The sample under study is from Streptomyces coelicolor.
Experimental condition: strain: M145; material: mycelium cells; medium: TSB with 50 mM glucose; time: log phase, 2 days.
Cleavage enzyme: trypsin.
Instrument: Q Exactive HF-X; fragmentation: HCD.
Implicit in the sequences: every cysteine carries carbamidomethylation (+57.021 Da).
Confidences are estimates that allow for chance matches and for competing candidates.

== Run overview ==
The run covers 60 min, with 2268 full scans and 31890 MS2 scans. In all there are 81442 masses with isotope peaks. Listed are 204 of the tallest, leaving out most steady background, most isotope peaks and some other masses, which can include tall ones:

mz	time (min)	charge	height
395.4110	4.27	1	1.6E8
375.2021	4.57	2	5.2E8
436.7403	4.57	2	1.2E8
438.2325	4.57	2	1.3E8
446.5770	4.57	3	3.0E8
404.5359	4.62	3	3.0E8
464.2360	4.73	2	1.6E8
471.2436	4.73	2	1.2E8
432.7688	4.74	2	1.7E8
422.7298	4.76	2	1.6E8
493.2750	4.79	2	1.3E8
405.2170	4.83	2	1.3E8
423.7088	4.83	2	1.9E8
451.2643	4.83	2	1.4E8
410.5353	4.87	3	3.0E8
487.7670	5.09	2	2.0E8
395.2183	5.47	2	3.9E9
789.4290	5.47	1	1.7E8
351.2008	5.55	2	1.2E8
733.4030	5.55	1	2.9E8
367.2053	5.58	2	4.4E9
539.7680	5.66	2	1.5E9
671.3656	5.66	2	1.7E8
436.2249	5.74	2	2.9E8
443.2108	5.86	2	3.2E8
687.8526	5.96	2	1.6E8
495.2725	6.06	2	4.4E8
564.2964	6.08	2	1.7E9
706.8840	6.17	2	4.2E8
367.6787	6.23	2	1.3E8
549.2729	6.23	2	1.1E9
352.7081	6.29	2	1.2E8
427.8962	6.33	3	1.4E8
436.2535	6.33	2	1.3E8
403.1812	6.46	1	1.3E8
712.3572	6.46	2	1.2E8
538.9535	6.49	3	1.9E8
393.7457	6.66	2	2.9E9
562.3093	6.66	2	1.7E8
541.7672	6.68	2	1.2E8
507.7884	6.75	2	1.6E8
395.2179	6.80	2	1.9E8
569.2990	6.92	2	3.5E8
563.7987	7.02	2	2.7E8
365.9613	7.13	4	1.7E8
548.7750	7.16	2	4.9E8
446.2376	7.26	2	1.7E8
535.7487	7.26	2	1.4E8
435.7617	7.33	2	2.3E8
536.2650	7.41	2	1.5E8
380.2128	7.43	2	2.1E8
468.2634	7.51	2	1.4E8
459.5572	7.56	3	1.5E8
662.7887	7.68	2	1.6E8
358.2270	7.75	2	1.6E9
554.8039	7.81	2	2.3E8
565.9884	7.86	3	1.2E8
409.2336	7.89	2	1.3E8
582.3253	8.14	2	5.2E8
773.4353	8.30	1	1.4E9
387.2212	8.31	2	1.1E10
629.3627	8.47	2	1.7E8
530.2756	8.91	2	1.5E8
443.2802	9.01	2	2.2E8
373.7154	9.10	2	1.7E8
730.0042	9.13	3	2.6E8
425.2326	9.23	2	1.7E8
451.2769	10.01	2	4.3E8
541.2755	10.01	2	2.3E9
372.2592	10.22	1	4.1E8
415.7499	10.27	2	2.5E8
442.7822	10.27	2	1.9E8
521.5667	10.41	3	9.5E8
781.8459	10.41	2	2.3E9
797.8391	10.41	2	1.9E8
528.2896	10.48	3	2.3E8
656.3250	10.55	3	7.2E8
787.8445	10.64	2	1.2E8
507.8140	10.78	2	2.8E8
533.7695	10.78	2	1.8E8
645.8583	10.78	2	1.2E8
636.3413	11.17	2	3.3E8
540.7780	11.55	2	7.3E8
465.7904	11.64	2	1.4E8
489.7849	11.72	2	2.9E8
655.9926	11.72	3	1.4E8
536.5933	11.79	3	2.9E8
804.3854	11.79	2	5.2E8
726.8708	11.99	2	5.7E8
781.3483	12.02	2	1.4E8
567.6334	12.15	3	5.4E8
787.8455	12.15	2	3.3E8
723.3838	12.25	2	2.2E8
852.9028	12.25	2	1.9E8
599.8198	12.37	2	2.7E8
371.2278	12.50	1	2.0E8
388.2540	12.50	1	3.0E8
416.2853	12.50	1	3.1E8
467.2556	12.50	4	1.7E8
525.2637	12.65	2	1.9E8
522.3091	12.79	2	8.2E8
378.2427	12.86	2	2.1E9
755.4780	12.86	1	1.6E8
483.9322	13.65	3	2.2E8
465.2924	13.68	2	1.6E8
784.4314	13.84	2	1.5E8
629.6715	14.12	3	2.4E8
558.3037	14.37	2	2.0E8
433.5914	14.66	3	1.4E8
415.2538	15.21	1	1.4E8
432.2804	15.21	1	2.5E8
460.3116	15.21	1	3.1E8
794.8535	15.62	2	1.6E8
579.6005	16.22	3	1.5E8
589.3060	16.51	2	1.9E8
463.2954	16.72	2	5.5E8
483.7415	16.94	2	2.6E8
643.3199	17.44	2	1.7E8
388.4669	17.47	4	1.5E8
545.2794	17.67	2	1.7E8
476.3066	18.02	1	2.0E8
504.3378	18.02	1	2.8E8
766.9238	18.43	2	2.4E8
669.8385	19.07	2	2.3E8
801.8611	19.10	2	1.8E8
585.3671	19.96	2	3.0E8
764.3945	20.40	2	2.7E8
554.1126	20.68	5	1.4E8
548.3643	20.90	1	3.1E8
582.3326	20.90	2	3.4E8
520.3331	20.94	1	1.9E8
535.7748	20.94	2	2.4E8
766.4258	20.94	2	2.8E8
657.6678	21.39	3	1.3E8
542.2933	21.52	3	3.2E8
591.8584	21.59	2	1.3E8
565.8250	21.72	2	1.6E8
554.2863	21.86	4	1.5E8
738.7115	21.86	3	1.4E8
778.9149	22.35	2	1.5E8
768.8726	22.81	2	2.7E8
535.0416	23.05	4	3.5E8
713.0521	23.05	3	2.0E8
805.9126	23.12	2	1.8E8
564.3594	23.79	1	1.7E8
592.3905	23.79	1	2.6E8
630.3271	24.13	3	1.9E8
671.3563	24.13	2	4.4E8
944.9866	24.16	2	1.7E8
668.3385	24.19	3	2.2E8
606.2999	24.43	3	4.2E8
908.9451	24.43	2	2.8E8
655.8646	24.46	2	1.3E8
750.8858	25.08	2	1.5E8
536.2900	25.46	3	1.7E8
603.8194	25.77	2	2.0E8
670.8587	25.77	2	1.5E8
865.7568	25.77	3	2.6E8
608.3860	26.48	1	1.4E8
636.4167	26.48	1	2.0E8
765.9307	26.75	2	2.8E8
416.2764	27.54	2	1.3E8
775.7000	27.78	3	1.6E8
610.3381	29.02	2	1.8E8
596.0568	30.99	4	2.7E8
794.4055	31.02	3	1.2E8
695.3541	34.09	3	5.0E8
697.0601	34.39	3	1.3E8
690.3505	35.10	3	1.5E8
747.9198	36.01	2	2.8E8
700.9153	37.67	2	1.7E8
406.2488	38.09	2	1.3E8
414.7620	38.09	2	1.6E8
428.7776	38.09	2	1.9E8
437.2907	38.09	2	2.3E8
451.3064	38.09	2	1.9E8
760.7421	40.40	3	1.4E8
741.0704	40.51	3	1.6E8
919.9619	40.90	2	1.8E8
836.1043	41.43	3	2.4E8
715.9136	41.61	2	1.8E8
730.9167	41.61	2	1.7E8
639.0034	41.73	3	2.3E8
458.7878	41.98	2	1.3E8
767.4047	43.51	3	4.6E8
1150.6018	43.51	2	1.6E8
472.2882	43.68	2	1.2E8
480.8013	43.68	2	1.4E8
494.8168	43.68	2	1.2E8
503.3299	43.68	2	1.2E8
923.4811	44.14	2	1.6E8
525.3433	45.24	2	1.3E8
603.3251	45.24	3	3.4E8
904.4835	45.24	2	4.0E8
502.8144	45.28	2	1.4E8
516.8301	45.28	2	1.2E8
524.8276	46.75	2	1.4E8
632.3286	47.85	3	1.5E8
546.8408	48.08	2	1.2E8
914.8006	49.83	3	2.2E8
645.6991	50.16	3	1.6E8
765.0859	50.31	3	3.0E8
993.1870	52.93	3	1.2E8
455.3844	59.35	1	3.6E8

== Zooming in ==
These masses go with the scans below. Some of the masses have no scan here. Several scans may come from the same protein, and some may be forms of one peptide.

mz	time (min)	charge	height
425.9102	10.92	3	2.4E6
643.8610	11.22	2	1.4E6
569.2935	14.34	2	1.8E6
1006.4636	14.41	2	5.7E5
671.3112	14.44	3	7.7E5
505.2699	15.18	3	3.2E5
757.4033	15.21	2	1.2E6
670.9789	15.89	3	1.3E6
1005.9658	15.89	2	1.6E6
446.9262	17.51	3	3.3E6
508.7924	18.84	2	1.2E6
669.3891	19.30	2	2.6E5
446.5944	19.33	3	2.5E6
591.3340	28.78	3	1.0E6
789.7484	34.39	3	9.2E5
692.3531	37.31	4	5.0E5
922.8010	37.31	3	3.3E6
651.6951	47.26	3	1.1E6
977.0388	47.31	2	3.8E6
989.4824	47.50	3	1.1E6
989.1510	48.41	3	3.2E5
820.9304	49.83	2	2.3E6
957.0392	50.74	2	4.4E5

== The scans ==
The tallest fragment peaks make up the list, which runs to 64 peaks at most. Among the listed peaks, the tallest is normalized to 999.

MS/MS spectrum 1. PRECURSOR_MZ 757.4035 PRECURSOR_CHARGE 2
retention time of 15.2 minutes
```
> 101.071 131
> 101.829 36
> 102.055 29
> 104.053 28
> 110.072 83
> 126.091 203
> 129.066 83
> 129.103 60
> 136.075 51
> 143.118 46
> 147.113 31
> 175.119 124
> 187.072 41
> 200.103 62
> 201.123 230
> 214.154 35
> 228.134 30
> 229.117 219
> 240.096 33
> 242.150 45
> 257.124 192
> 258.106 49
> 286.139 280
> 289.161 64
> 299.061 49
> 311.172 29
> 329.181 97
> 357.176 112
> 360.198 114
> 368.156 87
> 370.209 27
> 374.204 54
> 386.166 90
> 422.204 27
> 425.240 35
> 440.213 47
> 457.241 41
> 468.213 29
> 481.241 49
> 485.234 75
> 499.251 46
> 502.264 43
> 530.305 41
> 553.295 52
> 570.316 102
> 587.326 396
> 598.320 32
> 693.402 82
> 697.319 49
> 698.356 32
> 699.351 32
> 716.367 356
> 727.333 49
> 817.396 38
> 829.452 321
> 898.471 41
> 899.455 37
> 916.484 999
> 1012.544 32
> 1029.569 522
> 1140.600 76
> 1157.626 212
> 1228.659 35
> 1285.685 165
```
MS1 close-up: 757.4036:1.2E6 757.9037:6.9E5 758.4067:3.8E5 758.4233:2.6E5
Putative peptide: VEGAQLSLEGK(+42.01)ANR
Certainty: very strong, 99%
Source protein: Proteasome subunit beta (prcB, Q7AKQ5)
Identified fragments: y(1)+ 175.119; y(2)+ 289.161; y(3)+ 360.198; y(4)+ 530.305; y(5)+ 587.326; y(6)+ 716.367; y(7)+ 829.452; y(8)+ 916.484; y(9)+ 1029.569; y(10)+ 1157.626; y(11)+ 1228.659; y(12)+ 1285.685; b(2)+ 229.117; b(3)+ 286.139; b(4)+ 357.176; b(5)+ 485.234; b(6)+ 598.320; y(6)-H2O+ 698.356; y(8)-H2O+ 898.471; y(8)-NH3+ 899.455; y(9)-NH3+ 1012.544; y(10)-NH3+ 1140.600; y(10)-H2O++ 570.316; b(5)-NH3+ 468.213; a(2)+ 201.123; a(4)+ 329.181; a(5)+ 457.241; int GA 129.066; int EG 187.072; int AQ 200.103; int QL-CO 214.154; int GK(+42.01) 228.134; int EGA-H2O 240.096; int QL 242.150; int GAQ 257.124; int EGA 258.106; int GAQL 370.209; int EGAQ 386.166; Imm-Q 101.071; Imm-E 102.055; Imm-K(ac)-NH3 126.091; Imm-K(ac) 143.118

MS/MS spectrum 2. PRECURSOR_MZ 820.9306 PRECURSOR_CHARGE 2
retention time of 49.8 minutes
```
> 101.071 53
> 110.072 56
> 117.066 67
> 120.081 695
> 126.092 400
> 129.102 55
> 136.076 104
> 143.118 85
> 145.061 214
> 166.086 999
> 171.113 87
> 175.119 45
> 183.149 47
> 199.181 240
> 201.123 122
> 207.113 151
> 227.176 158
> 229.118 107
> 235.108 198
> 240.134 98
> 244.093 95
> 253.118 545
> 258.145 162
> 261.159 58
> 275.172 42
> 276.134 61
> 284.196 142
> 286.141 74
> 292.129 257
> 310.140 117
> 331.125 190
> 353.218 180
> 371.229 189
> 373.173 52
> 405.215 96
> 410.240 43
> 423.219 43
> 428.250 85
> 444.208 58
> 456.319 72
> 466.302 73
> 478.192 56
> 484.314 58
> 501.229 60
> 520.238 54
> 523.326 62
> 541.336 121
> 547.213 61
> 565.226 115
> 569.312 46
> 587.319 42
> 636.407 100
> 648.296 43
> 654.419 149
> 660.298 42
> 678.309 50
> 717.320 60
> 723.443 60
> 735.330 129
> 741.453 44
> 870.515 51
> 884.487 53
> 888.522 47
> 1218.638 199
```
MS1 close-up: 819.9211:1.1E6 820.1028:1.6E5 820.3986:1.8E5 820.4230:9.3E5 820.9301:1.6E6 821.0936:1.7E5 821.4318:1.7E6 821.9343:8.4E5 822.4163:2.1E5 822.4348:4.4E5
Putative peptide: LLGSLK(+42.01)SFSGADLGSF
Certainty: very strong, 99%
Source protein: Probable acetyl-CoA acetyltransferase (SCO5399, Q9L2C1)
Identified fragments: y(1)+ 166.086; y(2)+ 253.118; y(3)+ 310.140; b(2)+ 227.176; b(3)+ 284.196; b(4)+ 371.229; b(5)+ 484.314; b(6)+ 654.419; b(7)+ 741.453; b(8)+ 888.522; b(12)+ 1218.638; y(2)-H2O+ 235.108; y(3)-H2O+ 292.129; y(4)-H2O+ 405.215; y(5)-H2O+ 520.238; y(7)-H2O+ 648.296; y(8)-H2O+ 735.330; b(4)-H2O+ 353.218; b(5)-H2O+ 466.302; b(6)-H2O+ 636.407; b(7)-H2O+ 723.443; b(8)-H2O+ 870.515; a(2)+ 199.181; a(5)+ 456.319; int GS-CO 117.066; int GS 145.061; int LG 171.113; int SL 201.123; int DL 229.118; int K(+42.01)S-H2O 240.134; int GAD 244.093; int K(+42.01)S 258.145; int DLG 286.141; int SGAD 331.125; int DLGS 373.173; int GSLK(+42.01) 428.250; Imm-F 120.081; Imm-K(ac)-NH3 126.092; Imm-K(ac) 143.118

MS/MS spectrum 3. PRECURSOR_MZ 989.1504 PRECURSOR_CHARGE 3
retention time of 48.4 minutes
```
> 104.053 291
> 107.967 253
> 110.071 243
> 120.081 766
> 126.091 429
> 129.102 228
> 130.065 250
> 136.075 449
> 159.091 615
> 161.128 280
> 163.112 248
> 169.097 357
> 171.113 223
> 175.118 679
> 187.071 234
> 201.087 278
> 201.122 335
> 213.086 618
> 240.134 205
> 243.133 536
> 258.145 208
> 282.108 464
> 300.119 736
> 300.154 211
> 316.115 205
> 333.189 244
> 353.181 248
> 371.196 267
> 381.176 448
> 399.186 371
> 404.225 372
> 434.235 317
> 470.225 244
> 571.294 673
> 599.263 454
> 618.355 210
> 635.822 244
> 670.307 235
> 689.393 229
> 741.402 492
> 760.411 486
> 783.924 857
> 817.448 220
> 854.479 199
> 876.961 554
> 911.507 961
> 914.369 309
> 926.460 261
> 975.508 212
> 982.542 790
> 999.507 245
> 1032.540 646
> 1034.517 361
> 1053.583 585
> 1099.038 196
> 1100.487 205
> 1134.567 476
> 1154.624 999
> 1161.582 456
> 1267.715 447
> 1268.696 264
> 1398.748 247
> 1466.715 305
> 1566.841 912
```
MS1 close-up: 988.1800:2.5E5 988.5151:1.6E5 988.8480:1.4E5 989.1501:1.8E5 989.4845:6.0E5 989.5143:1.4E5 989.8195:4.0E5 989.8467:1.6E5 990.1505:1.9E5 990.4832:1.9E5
Putative peptide: ADLPDSVAEAEDWPAMLTAAGLK(+42.01)HTGTR
Certainty: very strong, 99%
Source protein: Methyltransferase domain-containing protein (SCO6549, O86731)
Identified fragments: y(1)+ 175.118; y(3)+ 333.189; y(4)+ 434.235; y(5)+ 571.294; y(6)+ 741.402; y(7)+ 854.479; y(8)+ 911.507; y(9)+ 982.542; y(10)+ 1053.583; y(11)+ 1154.624; y(12)+ 1267.715; y(13)+ 1398.748; y(15)+ 1566.841; y(15)++ 783.924; y(16)++ 876.961; y(19)++ 1034.517; y(20)++ 1099.038; y(21)++ 1134.567; b(2)+ 187.071; b(3)+ 300.154; b(6)+ 599.263; int PA 169.097; int VA 171.113; int AE 201.087; int PD 213.086; int SVA-H2O 240.134; int SVA 258.145; int PDS-H2O 282.108; int PDS 300.119; int AED 316.115; int PDSV 399.186; int PDSVA 470.225; Imm-M 104.053; Imm-H 110.071; Imm-K(ac)-NH3 126.091; Imm-W 159.091

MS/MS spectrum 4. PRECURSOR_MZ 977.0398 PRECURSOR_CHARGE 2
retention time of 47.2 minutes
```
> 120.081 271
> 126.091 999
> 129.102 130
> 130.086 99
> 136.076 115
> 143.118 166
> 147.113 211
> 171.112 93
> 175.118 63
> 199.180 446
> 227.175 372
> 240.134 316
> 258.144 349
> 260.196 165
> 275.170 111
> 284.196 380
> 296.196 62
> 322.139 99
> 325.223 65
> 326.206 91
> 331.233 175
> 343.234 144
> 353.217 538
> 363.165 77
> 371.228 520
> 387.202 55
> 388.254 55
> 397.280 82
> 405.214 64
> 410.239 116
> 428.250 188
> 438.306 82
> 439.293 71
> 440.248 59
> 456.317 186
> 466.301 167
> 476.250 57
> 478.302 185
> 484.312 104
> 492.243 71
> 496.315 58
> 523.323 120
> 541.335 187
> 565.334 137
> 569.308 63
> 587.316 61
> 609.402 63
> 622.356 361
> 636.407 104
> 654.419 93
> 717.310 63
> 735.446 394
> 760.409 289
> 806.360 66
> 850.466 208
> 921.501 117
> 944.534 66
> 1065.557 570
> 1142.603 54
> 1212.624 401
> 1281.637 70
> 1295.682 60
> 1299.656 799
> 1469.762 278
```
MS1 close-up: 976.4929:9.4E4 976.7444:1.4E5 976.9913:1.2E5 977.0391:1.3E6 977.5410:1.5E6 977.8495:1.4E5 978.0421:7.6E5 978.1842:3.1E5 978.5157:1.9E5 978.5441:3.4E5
Relative to scan 2, the neutral mass is about 312.22 Da heavier. The peaks in common include that scan's b(2)+, b(3)+, b(4)+, b(5)+ and b(6)+. Moved by the same mass: scan 2's y(1)+ to 478.302 (y(4)+ here), y(2)+ to 565.334 (y(5)+ here), y(3)+ to 622.356 (y(6)+ here).
Putative peptide: LLGSLK(+42.01)SFSGADLGSFAIK
Certainty: very strong, 99%
Source protein: Probable acetyl-CoA acetyltransferase (SCO5399, Q9L2C1)
Identified fragments: y(1)+ 147.113; y(2)+ 260.196; y(3)+ 331.233; y(4)+ 478.302; y(5)+ 565.334; y(6)+ 622.356; y(7)+ 735.446; y(8)+ 850.466; y(9)+ 921.501; y(11)+ 1065.557; y(12)+ 1212.624; y(13)+ 1299.656; y(14)+ 1469.762; b(2)+ 227.175; b(3)+ 284.196; b(4)+ 371.228; b(5)+ 484.312; b(6)+ 654.419; y(1)-H2O+ 129.102; y(1)-NH3+ 130.086; y(13)-H2O+ 1281.637; b(4)-H2O+ 353.217; b(5)-H2O+ 466.301; b(6)-H2O+ 636.407; a(2)+ 199.180; a(4)+ 343.234; a(5)+ 456.317; int LG 171.112; int K(+42.01)S-H2O 240.134; int K(+42.01)S 258.144; int SFS 322.139; int FSGA 363.165; int K(+42.01)SF-H2O 387.202; int K(+42.01)SF 405.214; int GSLK(+42.01) 428.250; int K(+42.01)SFS 492.243; Imm-F 120.081; Imm-K(ac)-NH3 126.091; Imm-K(ac) 143.118

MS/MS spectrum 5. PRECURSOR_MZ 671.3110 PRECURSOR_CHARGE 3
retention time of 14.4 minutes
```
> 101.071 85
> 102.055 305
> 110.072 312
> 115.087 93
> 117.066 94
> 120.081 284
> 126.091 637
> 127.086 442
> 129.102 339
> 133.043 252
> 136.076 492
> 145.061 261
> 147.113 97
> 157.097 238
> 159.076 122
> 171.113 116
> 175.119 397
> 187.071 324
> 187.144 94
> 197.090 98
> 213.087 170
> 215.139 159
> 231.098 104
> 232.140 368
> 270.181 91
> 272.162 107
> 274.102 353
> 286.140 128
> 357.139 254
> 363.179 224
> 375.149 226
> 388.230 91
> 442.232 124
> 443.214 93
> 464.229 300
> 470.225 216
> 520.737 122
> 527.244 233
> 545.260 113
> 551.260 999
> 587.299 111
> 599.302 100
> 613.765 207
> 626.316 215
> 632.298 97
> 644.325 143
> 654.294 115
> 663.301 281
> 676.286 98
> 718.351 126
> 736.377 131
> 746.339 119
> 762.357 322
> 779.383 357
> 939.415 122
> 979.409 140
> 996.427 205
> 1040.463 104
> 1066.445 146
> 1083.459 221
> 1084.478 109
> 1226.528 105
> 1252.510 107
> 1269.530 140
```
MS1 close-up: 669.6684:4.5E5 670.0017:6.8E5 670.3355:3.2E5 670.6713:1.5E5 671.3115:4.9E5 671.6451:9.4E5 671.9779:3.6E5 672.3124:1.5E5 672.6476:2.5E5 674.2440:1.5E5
Putative peptide: SGETLGVVGESGCGK(+43.01)STMGR
Certainty: strong, 90%
Source protein: Oligopeptide ABC transporter ATP-binding protein (SCO5480, O86575)
Identified fragments: y(1)+ 175.119; y(2)+ 232.140; y(3)+ 363.179; y(4)+ 464.229; y(5)+ 551.260; y(7)+ 779.383; y(8)+ 939.415; y(9)+ 996.427; y(10)+ 1083.459; y(12)+ 1269.530; b(2)+ 145.061; b(3)+ 274.102; b(4)+ 375.149; b(6)+ 545.260; b(7)+ 644.325; y(7)-NH3+ 762.357; y(9)-NH3+ 979.409; y(10)-NH3+ 1066.445; y(12)-NH3+ 1252.510; y(13)-NH3++ 676.286; b(4)-H2O+ 357.139; b(5)-H2O+ 470.225; b(6)-H2O+ 527.244; b(7)-H2O+ 626.316; a(2)+ 117.066; int GV-CO 129.102; int GV 157.097; int GE-CO 159.076; int LG 171.113; int GE 187.071; int TL-CO 187.144; int ET-H2O 213.087; int TL 215.139; int ET 231.098; int LGV 270.181; int TLG 272.162; int VGE 286.140; Imm-E 102.055; Imm-C(cam) 133.043

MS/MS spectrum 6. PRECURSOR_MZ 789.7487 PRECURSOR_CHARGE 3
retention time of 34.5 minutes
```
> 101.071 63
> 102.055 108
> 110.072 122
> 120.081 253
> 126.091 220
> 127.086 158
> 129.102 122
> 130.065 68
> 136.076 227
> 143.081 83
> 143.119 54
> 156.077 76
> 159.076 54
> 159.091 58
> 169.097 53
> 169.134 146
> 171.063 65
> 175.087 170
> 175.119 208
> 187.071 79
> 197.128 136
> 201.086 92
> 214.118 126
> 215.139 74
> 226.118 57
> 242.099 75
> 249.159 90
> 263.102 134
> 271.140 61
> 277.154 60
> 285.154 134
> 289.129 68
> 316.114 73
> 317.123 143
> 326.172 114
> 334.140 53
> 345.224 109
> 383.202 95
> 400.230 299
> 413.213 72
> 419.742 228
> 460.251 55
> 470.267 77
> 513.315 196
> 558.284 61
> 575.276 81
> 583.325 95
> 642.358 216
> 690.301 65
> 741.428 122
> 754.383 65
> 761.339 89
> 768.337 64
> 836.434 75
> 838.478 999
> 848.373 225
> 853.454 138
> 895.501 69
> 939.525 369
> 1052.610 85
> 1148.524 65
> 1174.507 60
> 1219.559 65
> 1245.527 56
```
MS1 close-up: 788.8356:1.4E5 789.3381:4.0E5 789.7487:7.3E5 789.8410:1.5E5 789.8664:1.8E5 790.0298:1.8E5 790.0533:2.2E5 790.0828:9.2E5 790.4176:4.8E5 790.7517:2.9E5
Putative peptide: AAAAQK(+42.01)NGVFDAEITPVEIPQR
Certainty: very strong, 99%
Source protein: Probable acetyl-CoA acetyltransferase (SCO5399, Q9L2C1)
Identified fragments: y(1)+ 175.119; y(3)+ 400.230; y(4)+ 513.315; y(5)+ 642.358; y(6)+ 741.428; y(7)+ 838.478; y(7)++ 419.742; y(8)+ 939.525; y(8)++ 470.267; y(9)+ 1052.610; b(2)+ 143.081; b(3)+ 214.118; b(4)+ 285.154; b(5)+ 413.213; b(6)+ 583.325; b(8)+ 754.383; b(9)+ 853.454; y(3)-NH3+ 383.202; int DA-CO 159.076; int PV-CO 169.134; int DA 187.071; int PV 197.128; int AE 201.086; int IT 215.139; int PQ 226.118; int FD 263.102; int AAQ 271.140; int DAE 316.114; int PVE 326.172; int FDA 334.140; Imm-Q 101.071; Imm-E 102.055; Imm-F 120.081; Imm-K(ac)-NH3 126.091; Imm-K(ac) 143.119

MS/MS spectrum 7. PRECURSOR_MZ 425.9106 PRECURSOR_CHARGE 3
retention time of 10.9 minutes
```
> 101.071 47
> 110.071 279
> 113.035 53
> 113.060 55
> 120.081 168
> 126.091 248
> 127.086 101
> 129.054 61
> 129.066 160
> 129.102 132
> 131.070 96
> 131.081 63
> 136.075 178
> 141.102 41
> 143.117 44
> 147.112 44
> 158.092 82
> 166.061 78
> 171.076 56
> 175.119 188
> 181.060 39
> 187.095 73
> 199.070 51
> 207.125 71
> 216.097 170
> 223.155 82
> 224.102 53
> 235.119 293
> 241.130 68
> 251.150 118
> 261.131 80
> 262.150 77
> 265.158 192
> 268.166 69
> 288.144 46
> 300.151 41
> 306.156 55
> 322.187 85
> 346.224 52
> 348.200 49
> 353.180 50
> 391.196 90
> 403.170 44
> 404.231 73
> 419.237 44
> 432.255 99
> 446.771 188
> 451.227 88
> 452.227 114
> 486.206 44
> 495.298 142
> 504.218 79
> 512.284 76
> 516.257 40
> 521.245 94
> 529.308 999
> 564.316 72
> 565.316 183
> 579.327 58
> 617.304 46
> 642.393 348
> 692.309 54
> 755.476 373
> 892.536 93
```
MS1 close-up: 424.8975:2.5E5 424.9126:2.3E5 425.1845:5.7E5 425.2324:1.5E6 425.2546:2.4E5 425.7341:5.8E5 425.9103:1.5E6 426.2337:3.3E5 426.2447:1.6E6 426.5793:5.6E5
Putative peptide: TNAPHLLPK(+42.01)SR
Certainty: very strong, 99%
Source protein: Probable acetyl-CoA acetyltransferase (SCO5399, Q9L2C1)
Identified fragments: y(1)+ 175.119; y(2)+ 262.150; y(3)+ 432.255; y(4)+ 529.308; y(4)++ 265.158; y(5)+ 642.393; y(6)+ 755.476; y(7)+ 892.536; y(7)++ 446.771; y(8)++ 495.298; b(2)+ 216.097; b(5)+ 521.245; y(1)-NH3+ 158.092; y(4)-NH3+ 512.284; y(10)-NH3++ 579.327; b(2)-NH3+ 199.070; b(5)-NH3+ 504.218; b(6)-NH3+ 617.304; int PH-CO 207.125; int HL-CO 223.155; int PH 235.119; int HL 251.150; int PK(+42.01) 268.166; int APH 306.156; int PHL 348.200; int APHL 419.237; Imm-H 110.071; Imm-K(ac)-NH3 126.091; Imm-K(ac) 143.117

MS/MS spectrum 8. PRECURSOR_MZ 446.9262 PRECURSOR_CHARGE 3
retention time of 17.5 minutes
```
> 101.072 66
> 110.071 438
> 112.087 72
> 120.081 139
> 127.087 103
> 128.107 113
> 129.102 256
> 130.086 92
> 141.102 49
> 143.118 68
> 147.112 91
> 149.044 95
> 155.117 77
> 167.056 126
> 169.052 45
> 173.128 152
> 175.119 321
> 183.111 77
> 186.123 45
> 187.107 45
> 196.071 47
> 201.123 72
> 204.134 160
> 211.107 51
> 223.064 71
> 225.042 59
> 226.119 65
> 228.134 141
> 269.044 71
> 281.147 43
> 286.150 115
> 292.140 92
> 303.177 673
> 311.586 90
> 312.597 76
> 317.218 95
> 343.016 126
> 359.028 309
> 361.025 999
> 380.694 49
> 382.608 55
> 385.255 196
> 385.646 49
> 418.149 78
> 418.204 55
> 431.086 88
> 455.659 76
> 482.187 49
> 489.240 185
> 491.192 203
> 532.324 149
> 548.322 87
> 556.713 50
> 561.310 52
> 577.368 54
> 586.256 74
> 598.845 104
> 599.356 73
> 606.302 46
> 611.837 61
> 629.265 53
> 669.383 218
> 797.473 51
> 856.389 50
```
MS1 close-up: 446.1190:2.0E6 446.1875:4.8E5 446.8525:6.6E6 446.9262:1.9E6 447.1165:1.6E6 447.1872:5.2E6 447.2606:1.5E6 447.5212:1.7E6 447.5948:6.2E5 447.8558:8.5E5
Putative peptide: not identified

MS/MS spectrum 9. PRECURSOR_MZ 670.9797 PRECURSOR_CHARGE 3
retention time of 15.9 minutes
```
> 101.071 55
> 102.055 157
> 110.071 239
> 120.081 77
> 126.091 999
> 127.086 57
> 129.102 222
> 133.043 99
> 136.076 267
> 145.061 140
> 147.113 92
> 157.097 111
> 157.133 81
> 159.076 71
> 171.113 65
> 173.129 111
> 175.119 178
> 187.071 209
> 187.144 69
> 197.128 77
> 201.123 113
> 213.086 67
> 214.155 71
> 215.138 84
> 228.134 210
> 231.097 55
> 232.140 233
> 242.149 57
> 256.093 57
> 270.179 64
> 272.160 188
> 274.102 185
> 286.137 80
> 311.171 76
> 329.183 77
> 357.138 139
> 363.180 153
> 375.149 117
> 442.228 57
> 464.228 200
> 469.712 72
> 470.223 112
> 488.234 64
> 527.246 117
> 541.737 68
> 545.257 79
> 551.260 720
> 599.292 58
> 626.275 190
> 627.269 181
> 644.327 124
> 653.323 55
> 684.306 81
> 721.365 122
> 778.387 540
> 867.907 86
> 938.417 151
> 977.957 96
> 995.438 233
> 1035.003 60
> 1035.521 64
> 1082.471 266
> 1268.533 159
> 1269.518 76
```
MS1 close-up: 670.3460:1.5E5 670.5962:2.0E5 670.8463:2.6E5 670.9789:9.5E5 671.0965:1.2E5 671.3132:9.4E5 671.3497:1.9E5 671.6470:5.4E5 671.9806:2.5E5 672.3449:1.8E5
Against scan 5, the neutral mass is about 0.99 Da lighter. Recurring here: scan 5's b(4)+, b(6)+, b(7)+, y(1)+, y(2)+, y(3)+, y(4)+ and y(5)+. Moved by the same mass: scan 5's y(7)+ to 778.387, y(8)+ to 938.417, y(9)+ to 995.438, y(10)+ to 1082.471, y(12)+ to 1268.533.
Putative peptide: SGETLGVVGESGCGK(+42.01)STMGR
Certainty: very strong, 99%
Source protein: Oligopeptide ABC transporter ATP-binding protein (SCO5480, O86575)
Identified fragments: y(1)+ 175.119; y(2)+ 232.140; y(3)+ 363.180; y(4)+ 464.228; y(5)+ 551.260; y(6)+ 721.365; y(7)+ 778.387; y(8)+ 938.417; y(8)++ 469.712; y(9)+ 995.438; y(10)+ 1082.471; y(10)++ 541.737; y(12)+ 1268.533; y(13)++ 684.306; b(2)+ 145.061; b(3)+ 274.102; b(4)+ 375.149; b(5)+ 488.234; b(6)+ 545.257; b(7)+ 644.327; b(3)-H2O+ 256.093; b(4)-H2O+ 357.138; b(5)-H2O+ 470.223; b(6)-H2O+ 527.246; int GV-CO 129.102; int GV 157.097; int GE-CO 159.076; int LG 171.113; int GE 187.071; int TL-CO 187.144; int TL-H2O 197.128; int ET-H2O 213.086; int TL 215.138; int GK(+42.01) 228.134; int ET 231.097; int LGV 270.179; int TLG 272.160; int VGE 286.137; Imm-E 102.055; Imm-K(ac)-NH3 126.091; Imm-C(cam) 133.043

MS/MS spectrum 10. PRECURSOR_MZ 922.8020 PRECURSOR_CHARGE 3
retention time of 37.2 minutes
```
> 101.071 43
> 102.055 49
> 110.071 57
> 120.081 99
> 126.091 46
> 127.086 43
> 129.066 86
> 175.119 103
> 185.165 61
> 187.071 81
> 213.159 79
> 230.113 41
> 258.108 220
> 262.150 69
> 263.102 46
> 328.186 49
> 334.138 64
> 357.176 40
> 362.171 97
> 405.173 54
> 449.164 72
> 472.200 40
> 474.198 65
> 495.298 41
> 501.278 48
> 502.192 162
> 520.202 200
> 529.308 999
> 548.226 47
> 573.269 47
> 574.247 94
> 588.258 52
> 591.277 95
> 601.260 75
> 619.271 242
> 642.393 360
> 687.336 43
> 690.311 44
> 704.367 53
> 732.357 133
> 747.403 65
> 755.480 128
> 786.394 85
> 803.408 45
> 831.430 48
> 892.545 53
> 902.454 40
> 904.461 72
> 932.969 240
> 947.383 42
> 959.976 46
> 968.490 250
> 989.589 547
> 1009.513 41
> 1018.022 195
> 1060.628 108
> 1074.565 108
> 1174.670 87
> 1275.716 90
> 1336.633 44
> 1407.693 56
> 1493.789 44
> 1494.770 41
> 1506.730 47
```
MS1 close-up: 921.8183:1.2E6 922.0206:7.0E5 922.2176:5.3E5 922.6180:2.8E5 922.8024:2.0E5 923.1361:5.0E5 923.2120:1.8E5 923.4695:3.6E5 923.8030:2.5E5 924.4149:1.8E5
Relative to scan 7, this peptide measures about 1490.67 Da heavier. Recurring here: scan 7's y(1)+, y(2)+, y(4)+, y(5)+, y(6)+ and y(8)++.
Putative peptide: AGEFDVIVAGGQESMTNAPHLLPK(+42.01)SR
Certainty: very strong, 99%
Source protein: Probable acetyl-CoA acetyltransferase (SCO5399, Q9L2C1)
Identified fragments: y(1)+ 175.119; y(2)+ 262.150; y(4)+ 529.308; y(5)+ 642.393; y(6)+ 755.480; y(8)+ 989.589; y(8)++ 495.298; y(9)+ 1060.628; y(10)+ 1174.670; y(11)+ 1275.716; y(13)+ 1493.789; y(13)++ 747.403; y(16)++ 904.461; y(17)++ 932.969; y(18)++ 968.490; y(19)++ 1018.022; y(20)++ 1074.565; b(2)+ 129.066; b(3)+ 258.108; b(4)+ 405.173; b(5)+ 520.202; b(6)+ 619.271; b(7)+ 732.357; b(8)+ 831.430; b(9)+ 902.454; y(14)-NH3++ 803.408; y(18)-NH3++ 959.976; y(19)-NH3++ 1009.513; b(5)-H2O+ 502.192; b(6)-H2O+ 601.260; a(2)+ 101.071; a(3)+ 230.113; a(6)+ 591.277; int VI-CO 185.165; int GE 187.071; int VI 213.159; int FD 263.102; int DVI 328.186; int GEF 334.138; int FDV 362.171; int GEFD 449.164; Imm-E 102.055; Imm-H 110.071; Imm-F 120.081; Imm-K(ac)-NH3 126.091

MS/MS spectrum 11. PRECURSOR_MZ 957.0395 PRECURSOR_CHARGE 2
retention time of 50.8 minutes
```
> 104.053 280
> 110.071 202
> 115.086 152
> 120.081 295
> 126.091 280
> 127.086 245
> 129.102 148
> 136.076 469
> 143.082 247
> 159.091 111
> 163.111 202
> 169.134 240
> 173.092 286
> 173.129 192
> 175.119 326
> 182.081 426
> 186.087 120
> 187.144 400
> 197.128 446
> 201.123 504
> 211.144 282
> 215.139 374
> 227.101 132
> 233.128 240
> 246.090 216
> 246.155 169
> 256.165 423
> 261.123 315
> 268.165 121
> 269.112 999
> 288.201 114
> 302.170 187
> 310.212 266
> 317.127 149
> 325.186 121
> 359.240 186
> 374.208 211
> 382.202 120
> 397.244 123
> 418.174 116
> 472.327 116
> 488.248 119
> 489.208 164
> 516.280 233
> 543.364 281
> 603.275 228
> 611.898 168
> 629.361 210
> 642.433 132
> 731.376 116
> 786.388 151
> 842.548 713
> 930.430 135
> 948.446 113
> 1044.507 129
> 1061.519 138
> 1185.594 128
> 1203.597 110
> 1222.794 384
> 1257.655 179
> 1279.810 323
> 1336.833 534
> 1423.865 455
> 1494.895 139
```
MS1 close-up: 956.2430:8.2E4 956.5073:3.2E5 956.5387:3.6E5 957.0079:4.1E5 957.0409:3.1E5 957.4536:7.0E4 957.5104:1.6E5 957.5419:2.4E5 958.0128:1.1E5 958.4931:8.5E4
Putative peptide: TAMNASGGPK(+42.01)ISLVALLAR as its M+1 isotope
Certainty: very strong, 99%
Source protein: Dihydrolipoamide acetyltransferase component of pyruvate dehydrogenase complex (bkdC2, Q9XA49)
Identified fragments: y(1)+ 175.119; y(2)+ 246.155; y(3)+ 359.240; y(4)+ 472.327; y(5)+ 543.364; y(6)+ 642.433; y(8)+ 842.548; y(11)+ 1222.794; y(11)++ 611.898; y(12)+ 1279.810; y(13)+ 1336.833; y(14)+ 1423.865; y(15)+ 1494.895; b(2)+ 173.092; b(4)+ 418.174; b(5)+ 489.208; int AMN 317.127; int GPK(+42.01) 325.186; Imm-M 104.053; Imm-K(ac)-NH3 126.091

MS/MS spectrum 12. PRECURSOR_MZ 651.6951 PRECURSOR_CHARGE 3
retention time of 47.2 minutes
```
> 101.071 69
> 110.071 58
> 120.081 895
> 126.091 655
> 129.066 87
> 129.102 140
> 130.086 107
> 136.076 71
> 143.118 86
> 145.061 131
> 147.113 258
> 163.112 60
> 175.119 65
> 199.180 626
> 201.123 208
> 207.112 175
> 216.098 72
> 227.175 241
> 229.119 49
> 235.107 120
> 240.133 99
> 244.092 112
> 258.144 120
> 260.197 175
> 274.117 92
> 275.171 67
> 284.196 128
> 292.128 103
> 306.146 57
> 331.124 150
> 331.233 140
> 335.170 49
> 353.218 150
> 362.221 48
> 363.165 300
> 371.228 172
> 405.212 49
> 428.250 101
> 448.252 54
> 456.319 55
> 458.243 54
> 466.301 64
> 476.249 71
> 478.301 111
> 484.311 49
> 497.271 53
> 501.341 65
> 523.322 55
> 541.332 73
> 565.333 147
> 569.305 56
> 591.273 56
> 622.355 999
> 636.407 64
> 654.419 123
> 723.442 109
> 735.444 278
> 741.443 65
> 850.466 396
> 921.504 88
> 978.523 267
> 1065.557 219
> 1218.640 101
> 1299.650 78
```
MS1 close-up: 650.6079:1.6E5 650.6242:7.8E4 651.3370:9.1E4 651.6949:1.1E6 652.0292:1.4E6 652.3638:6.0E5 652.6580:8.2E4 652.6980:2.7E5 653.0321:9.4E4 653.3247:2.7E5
Same neutral mass as scan 4, in a different charge state and at about the same time. Shared peaks include that scan's y(4)+, y(5)+, y(6)+, y(7)+, y(8)+, y(9)+, y(11)+ and y(13)+.
Putative peptide: LLGSLK(+42.01)SFSGADLGSFAIK
Certainty: very strong, 99%
Source protein: Probable acetyl-CoA acetyltransferase (SCO5399, Q9L2C1)
Identified fragments: y(1)+ 147.113; y(2)+ 260.197; y(3)+ 331.233; y(4)+ 478.301; y(5)+ 565.333; y(6)+ 622.355; y(7)+ 735.444; y(8)+ 850.466; y(9)+ 921.504; y(10)+ 978.523; y(11)+ 1065.557; y(13)+ 1299.650; b(2)+ 227.175; b(3)+ 284.196; b(4)+ 371.228; b(5)+ 484.311; b(6)+ 654.419; b(7)+ 741.443; b(12)+ 1218.640; y(1)-H2O+ 129.102; y(1)-NH3+ 130.086; b(4)-H2O+ 353.218; b(5)-H2O+ 466.301; b(6)-H2O+ 636.407; b(7)-H2O+ 723.442; b(7)-H2O++ 362.221; a(2)+ 199.180; a(5)+ 456.319; int GA-CO 101.071; int GA 129.066; int GS 145.061; int SL 201.123; int SF-CO 207.112; int SGA 216.098; int DL 229.119; int SF 235.107; int K(+42.01)S-H2O 240.133; int GAD 244.092; int K(+42.01)S 258.144; int FSG-H2O 274.117; int FSG 292.128; int SFA 306.146; int SGAD 331.124; int FSGA 363.165; int K(+42.01)SF 405.212; int GSLK(+42.01) 428.250; Imm-F 120.081; Imm-K(ac)-NH3 126.091; Imm-K(ac) 143.118

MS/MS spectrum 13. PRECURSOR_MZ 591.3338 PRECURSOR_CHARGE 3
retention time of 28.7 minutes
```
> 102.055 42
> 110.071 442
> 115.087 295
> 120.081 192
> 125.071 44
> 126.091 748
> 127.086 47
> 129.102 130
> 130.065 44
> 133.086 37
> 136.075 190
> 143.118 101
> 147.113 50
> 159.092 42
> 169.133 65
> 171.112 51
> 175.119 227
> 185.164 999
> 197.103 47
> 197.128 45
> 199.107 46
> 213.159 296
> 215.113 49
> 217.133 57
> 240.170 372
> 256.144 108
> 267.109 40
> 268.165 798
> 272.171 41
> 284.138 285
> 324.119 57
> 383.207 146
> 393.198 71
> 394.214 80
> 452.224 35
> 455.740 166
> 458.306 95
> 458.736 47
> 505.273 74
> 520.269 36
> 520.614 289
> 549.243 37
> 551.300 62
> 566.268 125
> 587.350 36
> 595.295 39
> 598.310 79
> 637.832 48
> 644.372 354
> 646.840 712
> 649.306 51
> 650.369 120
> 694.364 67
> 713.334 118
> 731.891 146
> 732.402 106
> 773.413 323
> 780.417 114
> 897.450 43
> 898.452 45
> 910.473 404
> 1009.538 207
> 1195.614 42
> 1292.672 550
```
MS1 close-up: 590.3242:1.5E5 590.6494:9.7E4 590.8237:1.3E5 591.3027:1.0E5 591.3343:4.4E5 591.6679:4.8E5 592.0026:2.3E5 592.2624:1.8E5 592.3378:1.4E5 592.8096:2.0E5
Putative peptide: IVPK(+42.01)PWVHEGELAVR
Certainty: very strong, 99%
Source protein: Dihydrolipoamide acetyltransferase component of pyruvate dehydrogenase complex (bkdC2, Q9XA49)
Identified fragments: y(1)+ 175.119; y(4)+ 458.306; y(5)+ 587.350; y(6)+ 644.372; y(7)+ 773.413; y(8)+ 910.473; y(8)++ 455.740; y(9)+ 1009.538; y(9)++ 505.273; y(10)+ 1195.614; y(10)++ 598.310; y(11)+ 1292.672; y(11)++ 646.840; y(12)++ 731.891; y(13)++ 780.417; y(13)+++ 520.614; b(2)+ 213.159; y(11)-H2O++ 637.832; a(2)+ 185.164; int VP-CO 169.133; int AV 171.112; int VP 197.128; int PK(+42.01)-CO 240.170; int PW-CO 256.144; int HE 267.109; int PK(+42.01) 268.165; int PW 284.138; int PWV 383.207; int PWVH 520.269; int PK(+42.01)PW 551.300; int PWVHE 649.306; int PK(+42.01)PWV 650.369; Imm-E 102.055; Imm-H 110.071; Imm-K(ac)-NH3 126.091; Imm-K(ac) 143.118; Imm-W 159.092

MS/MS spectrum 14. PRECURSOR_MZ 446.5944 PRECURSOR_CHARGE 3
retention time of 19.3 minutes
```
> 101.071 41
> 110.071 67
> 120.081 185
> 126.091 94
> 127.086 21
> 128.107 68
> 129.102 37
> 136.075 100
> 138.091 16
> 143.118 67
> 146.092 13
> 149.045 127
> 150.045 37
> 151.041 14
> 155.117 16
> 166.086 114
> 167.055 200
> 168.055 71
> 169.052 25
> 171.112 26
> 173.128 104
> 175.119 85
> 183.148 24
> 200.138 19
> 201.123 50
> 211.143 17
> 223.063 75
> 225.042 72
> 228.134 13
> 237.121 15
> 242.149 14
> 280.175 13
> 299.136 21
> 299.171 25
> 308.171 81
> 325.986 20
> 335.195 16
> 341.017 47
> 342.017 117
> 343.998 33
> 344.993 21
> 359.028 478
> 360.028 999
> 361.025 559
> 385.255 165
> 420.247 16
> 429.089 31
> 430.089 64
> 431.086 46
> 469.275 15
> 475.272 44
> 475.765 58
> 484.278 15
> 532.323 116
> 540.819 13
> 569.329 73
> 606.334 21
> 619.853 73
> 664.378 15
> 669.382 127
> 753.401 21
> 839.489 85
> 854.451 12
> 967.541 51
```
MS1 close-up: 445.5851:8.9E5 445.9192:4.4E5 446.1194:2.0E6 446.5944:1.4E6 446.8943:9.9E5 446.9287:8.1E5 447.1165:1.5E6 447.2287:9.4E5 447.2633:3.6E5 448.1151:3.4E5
Putative peptide: VTGLQK(+42.01)HFPIR
Certainty: very strong, 99%
Source protein: Oligopeptide ABC transporter ATP-binding protein (SCO5480, O86575)
Identified fragments: y(1)+ 175.119; y(3)+ 385.255; y(4)+ 532.323; y(6)+ 839.489; y(6)++ 420.247; y(7)+ 967.541; y(7)++ 484.278; y(8)++ 540.819; y(9)++ 569.329; y(10)++ 619.853; b(2)+ 201.123; b(6)++ 335.195; y(7)-NH3++ 475.765; a(2)+ 173.128; precursor++ 669.382; int GLQ 299.171; int GLQK(+42.01) 469.275; Imm-Q 101.071; Imm-H 110.071; Imm-F 120.081; Imm-K(ac)-NH3 126.091; Imm-K(ac) 143.118

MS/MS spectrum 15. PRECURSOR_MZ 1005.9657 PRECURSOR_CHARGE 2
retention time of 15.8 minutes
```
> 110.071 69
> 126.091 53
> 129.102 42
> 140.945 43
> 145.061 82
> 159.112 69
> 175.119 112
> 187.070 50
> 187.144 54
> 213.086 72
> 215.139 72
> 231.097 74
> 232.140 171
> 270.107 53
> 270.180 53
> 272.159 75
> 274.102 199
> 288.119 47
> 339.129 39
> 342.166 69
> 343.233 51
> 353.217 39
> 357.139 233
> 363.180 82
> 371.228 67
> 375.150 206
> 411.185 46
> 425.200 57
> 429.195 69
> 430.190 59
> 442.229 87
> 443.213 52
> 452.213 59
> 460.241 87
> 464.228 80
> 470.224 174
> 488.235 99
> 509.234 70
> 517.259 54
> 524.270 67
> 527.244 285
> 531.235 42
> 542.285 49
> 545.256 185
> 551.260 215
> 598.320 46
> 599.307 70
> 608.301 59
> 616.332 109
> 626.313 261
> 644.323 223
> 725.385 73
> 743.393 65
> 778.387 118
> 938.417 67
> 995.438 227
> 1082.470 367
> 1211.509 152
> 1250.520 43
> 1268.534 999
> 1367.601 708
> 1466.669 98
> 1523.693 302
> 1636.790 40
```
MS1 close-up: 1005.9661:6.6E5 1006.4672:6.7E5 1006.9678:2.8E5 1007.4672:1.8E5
The same neutral mass as scan 9, at another charge and at about the same time. Recurring here: that scan's y(3)+, y(4)+, y(5)+, y(7)+, y(8)+, y(9)+, y(10)+ and y(12)+.
Putative peptide: SGETLGVVGESGCGK(+42.01)STMGR
Certainty: very strong, 99%
Source protein: Oligopeptide ABC transporter ATP-binding protein (SCO5480, O86575)
Identified fragments: y(1)+ 175.119; y(2)+ 232.140; y(3)+ 363.180; y(4)+ 464.228; y(5)+ 551.260; y(7)+ 778.387; y(8)+ 938.417; y(9)+ 995.438; y(10)+ 1082.470; y(11)+ 1211.509; y(12)+ 1268.534; y(13)+ 1367.601; y(14)+ 1466.669; y(15)+ 1523.693; y(16)+ 1636.790; b(2)+ 145.061; b(3)+ 274.102; b(4)+ 375.150; b(5)+ 488.235; b(6)+ 545.256; b(7)+ 644.323; b(8)+ 743.393; y(12)-H2O+ 1250.520; b(4)-H2O+ 357.139; b(5)-H2O+ 470.224; b(6)-H2O+ 527.244; b(7)-H2O+ 626.313; b(8)-H2O+ 725.385; a(5)+ 460.241; a(6)+ 517.259; a(7)+ 616.332; int GE 187.070; int TL-CO 187.144; int ET-H2O 213.086; int TL 215.139; int ET 231.097; int GET-H2O 270.107; int LGV 270.180; int TLG 272.159; int GET 288.119; int TLGV 371.228; Imm-K(ac)-NH3 126.091

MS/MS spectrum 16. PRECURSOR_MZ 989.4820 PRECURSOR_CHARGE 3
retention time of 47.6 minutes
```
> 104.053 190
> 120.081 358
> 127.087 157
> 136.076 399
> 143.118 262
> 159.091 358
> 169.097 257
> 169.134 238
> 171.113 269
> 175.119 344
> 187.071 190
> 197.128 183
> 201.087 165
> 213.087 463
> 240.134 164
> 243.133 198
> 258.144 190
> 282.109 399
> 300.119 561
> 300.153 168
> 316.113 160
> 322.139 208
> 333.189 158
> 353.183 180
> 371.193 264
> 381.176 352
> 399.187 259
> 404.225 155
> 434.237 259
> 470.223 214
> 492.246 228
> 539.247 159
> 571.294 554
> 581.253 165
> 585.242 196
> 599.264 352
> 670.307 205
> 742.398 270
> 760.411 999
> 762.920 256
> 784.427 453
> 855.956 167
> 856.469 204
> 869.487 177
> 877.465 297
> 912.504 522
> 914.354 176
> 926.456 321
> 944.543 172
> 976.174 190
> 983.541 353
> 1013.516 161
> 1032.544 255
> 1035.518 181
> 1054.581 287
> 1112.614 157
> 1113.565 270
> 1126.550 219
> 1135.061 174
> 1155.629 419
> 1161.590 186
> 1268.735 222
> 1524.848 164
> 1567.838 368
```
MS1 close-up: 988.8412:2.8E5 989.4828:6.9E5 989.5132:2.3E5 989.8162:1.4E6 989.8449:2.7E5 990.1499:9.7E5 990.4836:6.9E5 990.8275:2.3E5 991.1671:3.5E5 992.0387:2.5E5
Compared with scan 3, the neutral mass is about 0.99 Da heavier. Shared peaks include scan 3's b(2)+, b(3)+, b(6)+, y(1)+, y(3)+, y(4)+ and y(5)+. Moved by the same mass: scan 3's y(6)+ to 742.398, y(8)+ to 912.504, y(9)+ to 983.541, y(10)+ to 1054.581, y(11)+ to 1155.629.
Putative peptide: ADLPDSVAEAEDWPAMLTAAGLK(+43.01)HTGTR
Certainty: strong, 90%
Source protein: Methyltransferase domain-containing protein (SCO6549, O86731)
Identified fragments: y(1)+ 175.119; y(3)+ 333.189; y(4)+ 434.237; y(5)+ 571.294; y(6)+ 742.398; y(8)+ 912.504; y(9)+ 983.541; y(10)+ 1054.581; y(11)+ 1155.629; y(15)+ 1567.838; y(15)++ 784.427; y(16)++ 877.465; y(21)++ 1135.061; b(2)+ 187.071; b(3)+ 300.153; b(6)+ 599.264; y(17)-NH3++ 926.456; y(21)-NH3++ 1126.550; b(6)-H2O+ 581.253; int SVA-H2O 240.134; int SVA 258.144; int PDS-H2O 282.109; int PDS 300.119; int AED 316.113; int VAEA 371.193; int PDSV 399.187; int PDSVA 470.223; Imm-M 104.053; Imm-W 159.091

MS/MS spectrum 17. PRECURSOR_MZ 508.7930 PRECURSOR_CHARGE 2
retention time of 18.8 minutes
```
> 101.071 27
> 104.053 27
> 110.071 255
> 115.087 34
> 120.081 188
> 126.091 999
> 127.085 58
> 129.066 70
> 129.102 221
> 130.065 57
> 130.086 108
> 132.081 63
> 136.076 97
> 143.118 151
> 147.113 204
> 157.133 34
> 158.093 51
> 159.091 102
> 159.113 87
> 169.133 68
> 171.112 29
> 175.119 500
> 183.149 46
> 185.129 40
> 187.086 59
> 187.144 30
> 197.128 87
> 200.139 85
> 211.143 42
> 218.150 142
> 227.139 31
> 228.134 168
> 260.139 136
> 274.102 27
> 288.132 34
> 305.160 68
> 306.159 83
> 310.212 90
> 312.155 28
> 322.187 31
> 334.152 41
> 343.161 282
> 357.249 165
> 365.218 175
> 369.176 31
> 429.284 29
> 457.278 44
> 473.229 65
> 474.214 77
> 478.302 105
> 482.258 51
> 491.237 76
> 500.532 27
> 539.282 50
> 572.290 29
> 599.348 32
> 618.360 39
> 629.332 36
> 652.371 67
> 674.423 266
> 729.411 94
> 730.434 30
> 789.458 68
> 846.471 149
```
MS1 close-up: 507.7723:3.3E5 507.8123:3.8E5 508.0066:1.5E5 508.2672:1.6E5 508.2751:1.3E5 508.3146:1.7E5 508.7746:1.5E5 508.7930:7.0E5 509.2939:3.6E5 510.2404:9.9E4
Putative peptide: K(+42.01)GDPVLFAK
Certainty: very strong, 99%
Source protein: Probable acetyl-CoA acetyltransferase (SCO5399, Q9L2C1)
Identified fragments: y(1)+ 147.113; y(2)+ 218.150; y(3)+ 365.218; y(4)+ 478.302; y(6)+ 674.423; y(8)+ 846.471; b(2)+ 228.134; b(3)+ 343.161; b(5)+ 539.282; b(6)+ 652.371; y(1)-H2O+ 129.102; y(1)-NH3+ 130.086; a(1)+ 143.118; a(2)+ 200.139; int PVL 310.212; int DPV 312.155; int GDPV 369.176; int PVLF 457.278; Imm-F 120.081; Imm-K(ac)-NH3 126.091

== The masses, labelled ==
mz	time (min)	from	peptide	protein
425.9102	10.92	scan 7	TNAPHLLPK(+42.01)SR	Probable acetyl-CoA acetyltransferase (Q9L2C1)
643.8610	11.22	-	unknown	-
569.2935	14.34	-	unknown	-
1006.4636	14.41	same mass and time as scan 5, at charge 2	SGETLGVVGESGCGK(+43.01)STMGR	Oligopeptide ABC transporter ATP-binding protein (O86575)
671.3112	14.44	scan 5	SGETLGVVGESGCGK(+43.01)STMGR	Oligopeptide ABC transporter ATP-binding protein (O86575)
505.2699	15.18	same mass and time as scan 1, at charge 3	VEGAQLSLEGK(+42.01)ANR	prcB
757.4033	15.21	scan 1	VEGAQLSLEGK(+42.01)ANR	prcB
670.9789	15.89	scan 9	SGETLGVVGESGCGK(+42.01)STMGR	Oligopeptide ABC transporter ATP-binding protein (O86575)
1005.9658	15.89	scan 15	SGETLGVVGESGCGK(+42.01)STMGR	Oligopeptide ABC transporter ATP-binding protein (O86575)
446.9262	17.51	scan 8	unknown	-
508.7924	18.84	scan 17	K(+42.01)GDPVLFAK	Probable acetyl-CoA acetyltransferase (Q9L2C1)
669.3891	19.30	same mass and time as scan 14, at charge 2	VTGLQK(+42.01)HFPIR	Oligopeptide ABC transporter ATP-binding protein (O86575)
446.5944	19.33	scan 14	VTGLQK(+42.01)HFPIR	Oligopeptide ABC transporter ATP-binding protein (O86575)
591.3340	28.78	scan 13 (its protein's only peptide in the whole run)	IVPK(+42.01)PWVHEGELAVR	bkdC2 (rests on one peptide)
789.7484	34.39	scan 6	AAAAQK(+42.01)NGVFDAEITPVEIPQR	Probable acetyl-CoA acetyltransferase (Q9L2C1)
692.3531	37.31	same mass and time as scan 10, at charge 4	AGEFDVIVAGGQESMTNAPHLLPK(+42.01)SR	Probable acetyl-CoA acetyltransferase (Q9L2C1)
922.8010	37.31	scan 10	AGEFDVIVAGGQESMTNAPHLLPK(+42.01)SR	Probable acetyl-CoA acetyltransferase (Q9L2C1)
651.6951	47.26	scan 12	LLGSLK(+42.01)SFSGADLGSFAIK	Probable acetyl-CoA acetyltransferase (Q9L2C1)
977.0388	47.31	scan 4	LLGSLK(+42.01)SFSGADLGSFAIK	Probable acetyl-CoA acetyltransferase (Q9L2C1)
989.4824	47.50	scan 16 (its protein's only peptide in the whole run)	ADLPDSVAEAEDWPAMLTAAGLK(+43.01)HTGTR	Methyltransferase domain-containing protein (O86731) (rests on one peptide)
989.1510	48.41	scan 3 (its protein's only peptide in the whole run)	ADLPDSVAEAEDWPAMLTAAGLK(+42.01)HTGTR	Methyltransferase domain-containing protein (O86731) (rests on one peptide)
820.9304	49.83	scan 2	LLGSLK(+42.01)SFSGADLGSF	Probable acetyl-CoA acetyltransferase (Q9L2C1)
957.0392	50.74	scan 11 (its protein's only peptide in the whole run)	TAMNASGGPK(+42.01)ISLVALLAR as its M+1 isotope	bkdC2 (rests on one peptide)

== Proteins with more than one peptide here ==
- Scans 2, 4, 6, 7, 10, 12 and 17: 6 peptides of Probable acetyl-CoA acetyltransferase (SCO5399, Q9L2C1). These scans cover residues 23-41, 110-135 and 192-222 of its 401 residues.
- Scans 5, 9, 14 and 15: 2 peptides of Oligopeptide ABC transporter ATP-binding protein (SCO5480, O86575). These scans cover residues 42-52 and 75-94 of its 496 residues.
- Scans 11 and 13: 2 peptides of Dihydrolipoamide acetyltransferase component of pyruvate dehydrogenase complex (bkdC2, Q9XA49). These scans cover residues 306-324 and 437-451 of its 491 residues.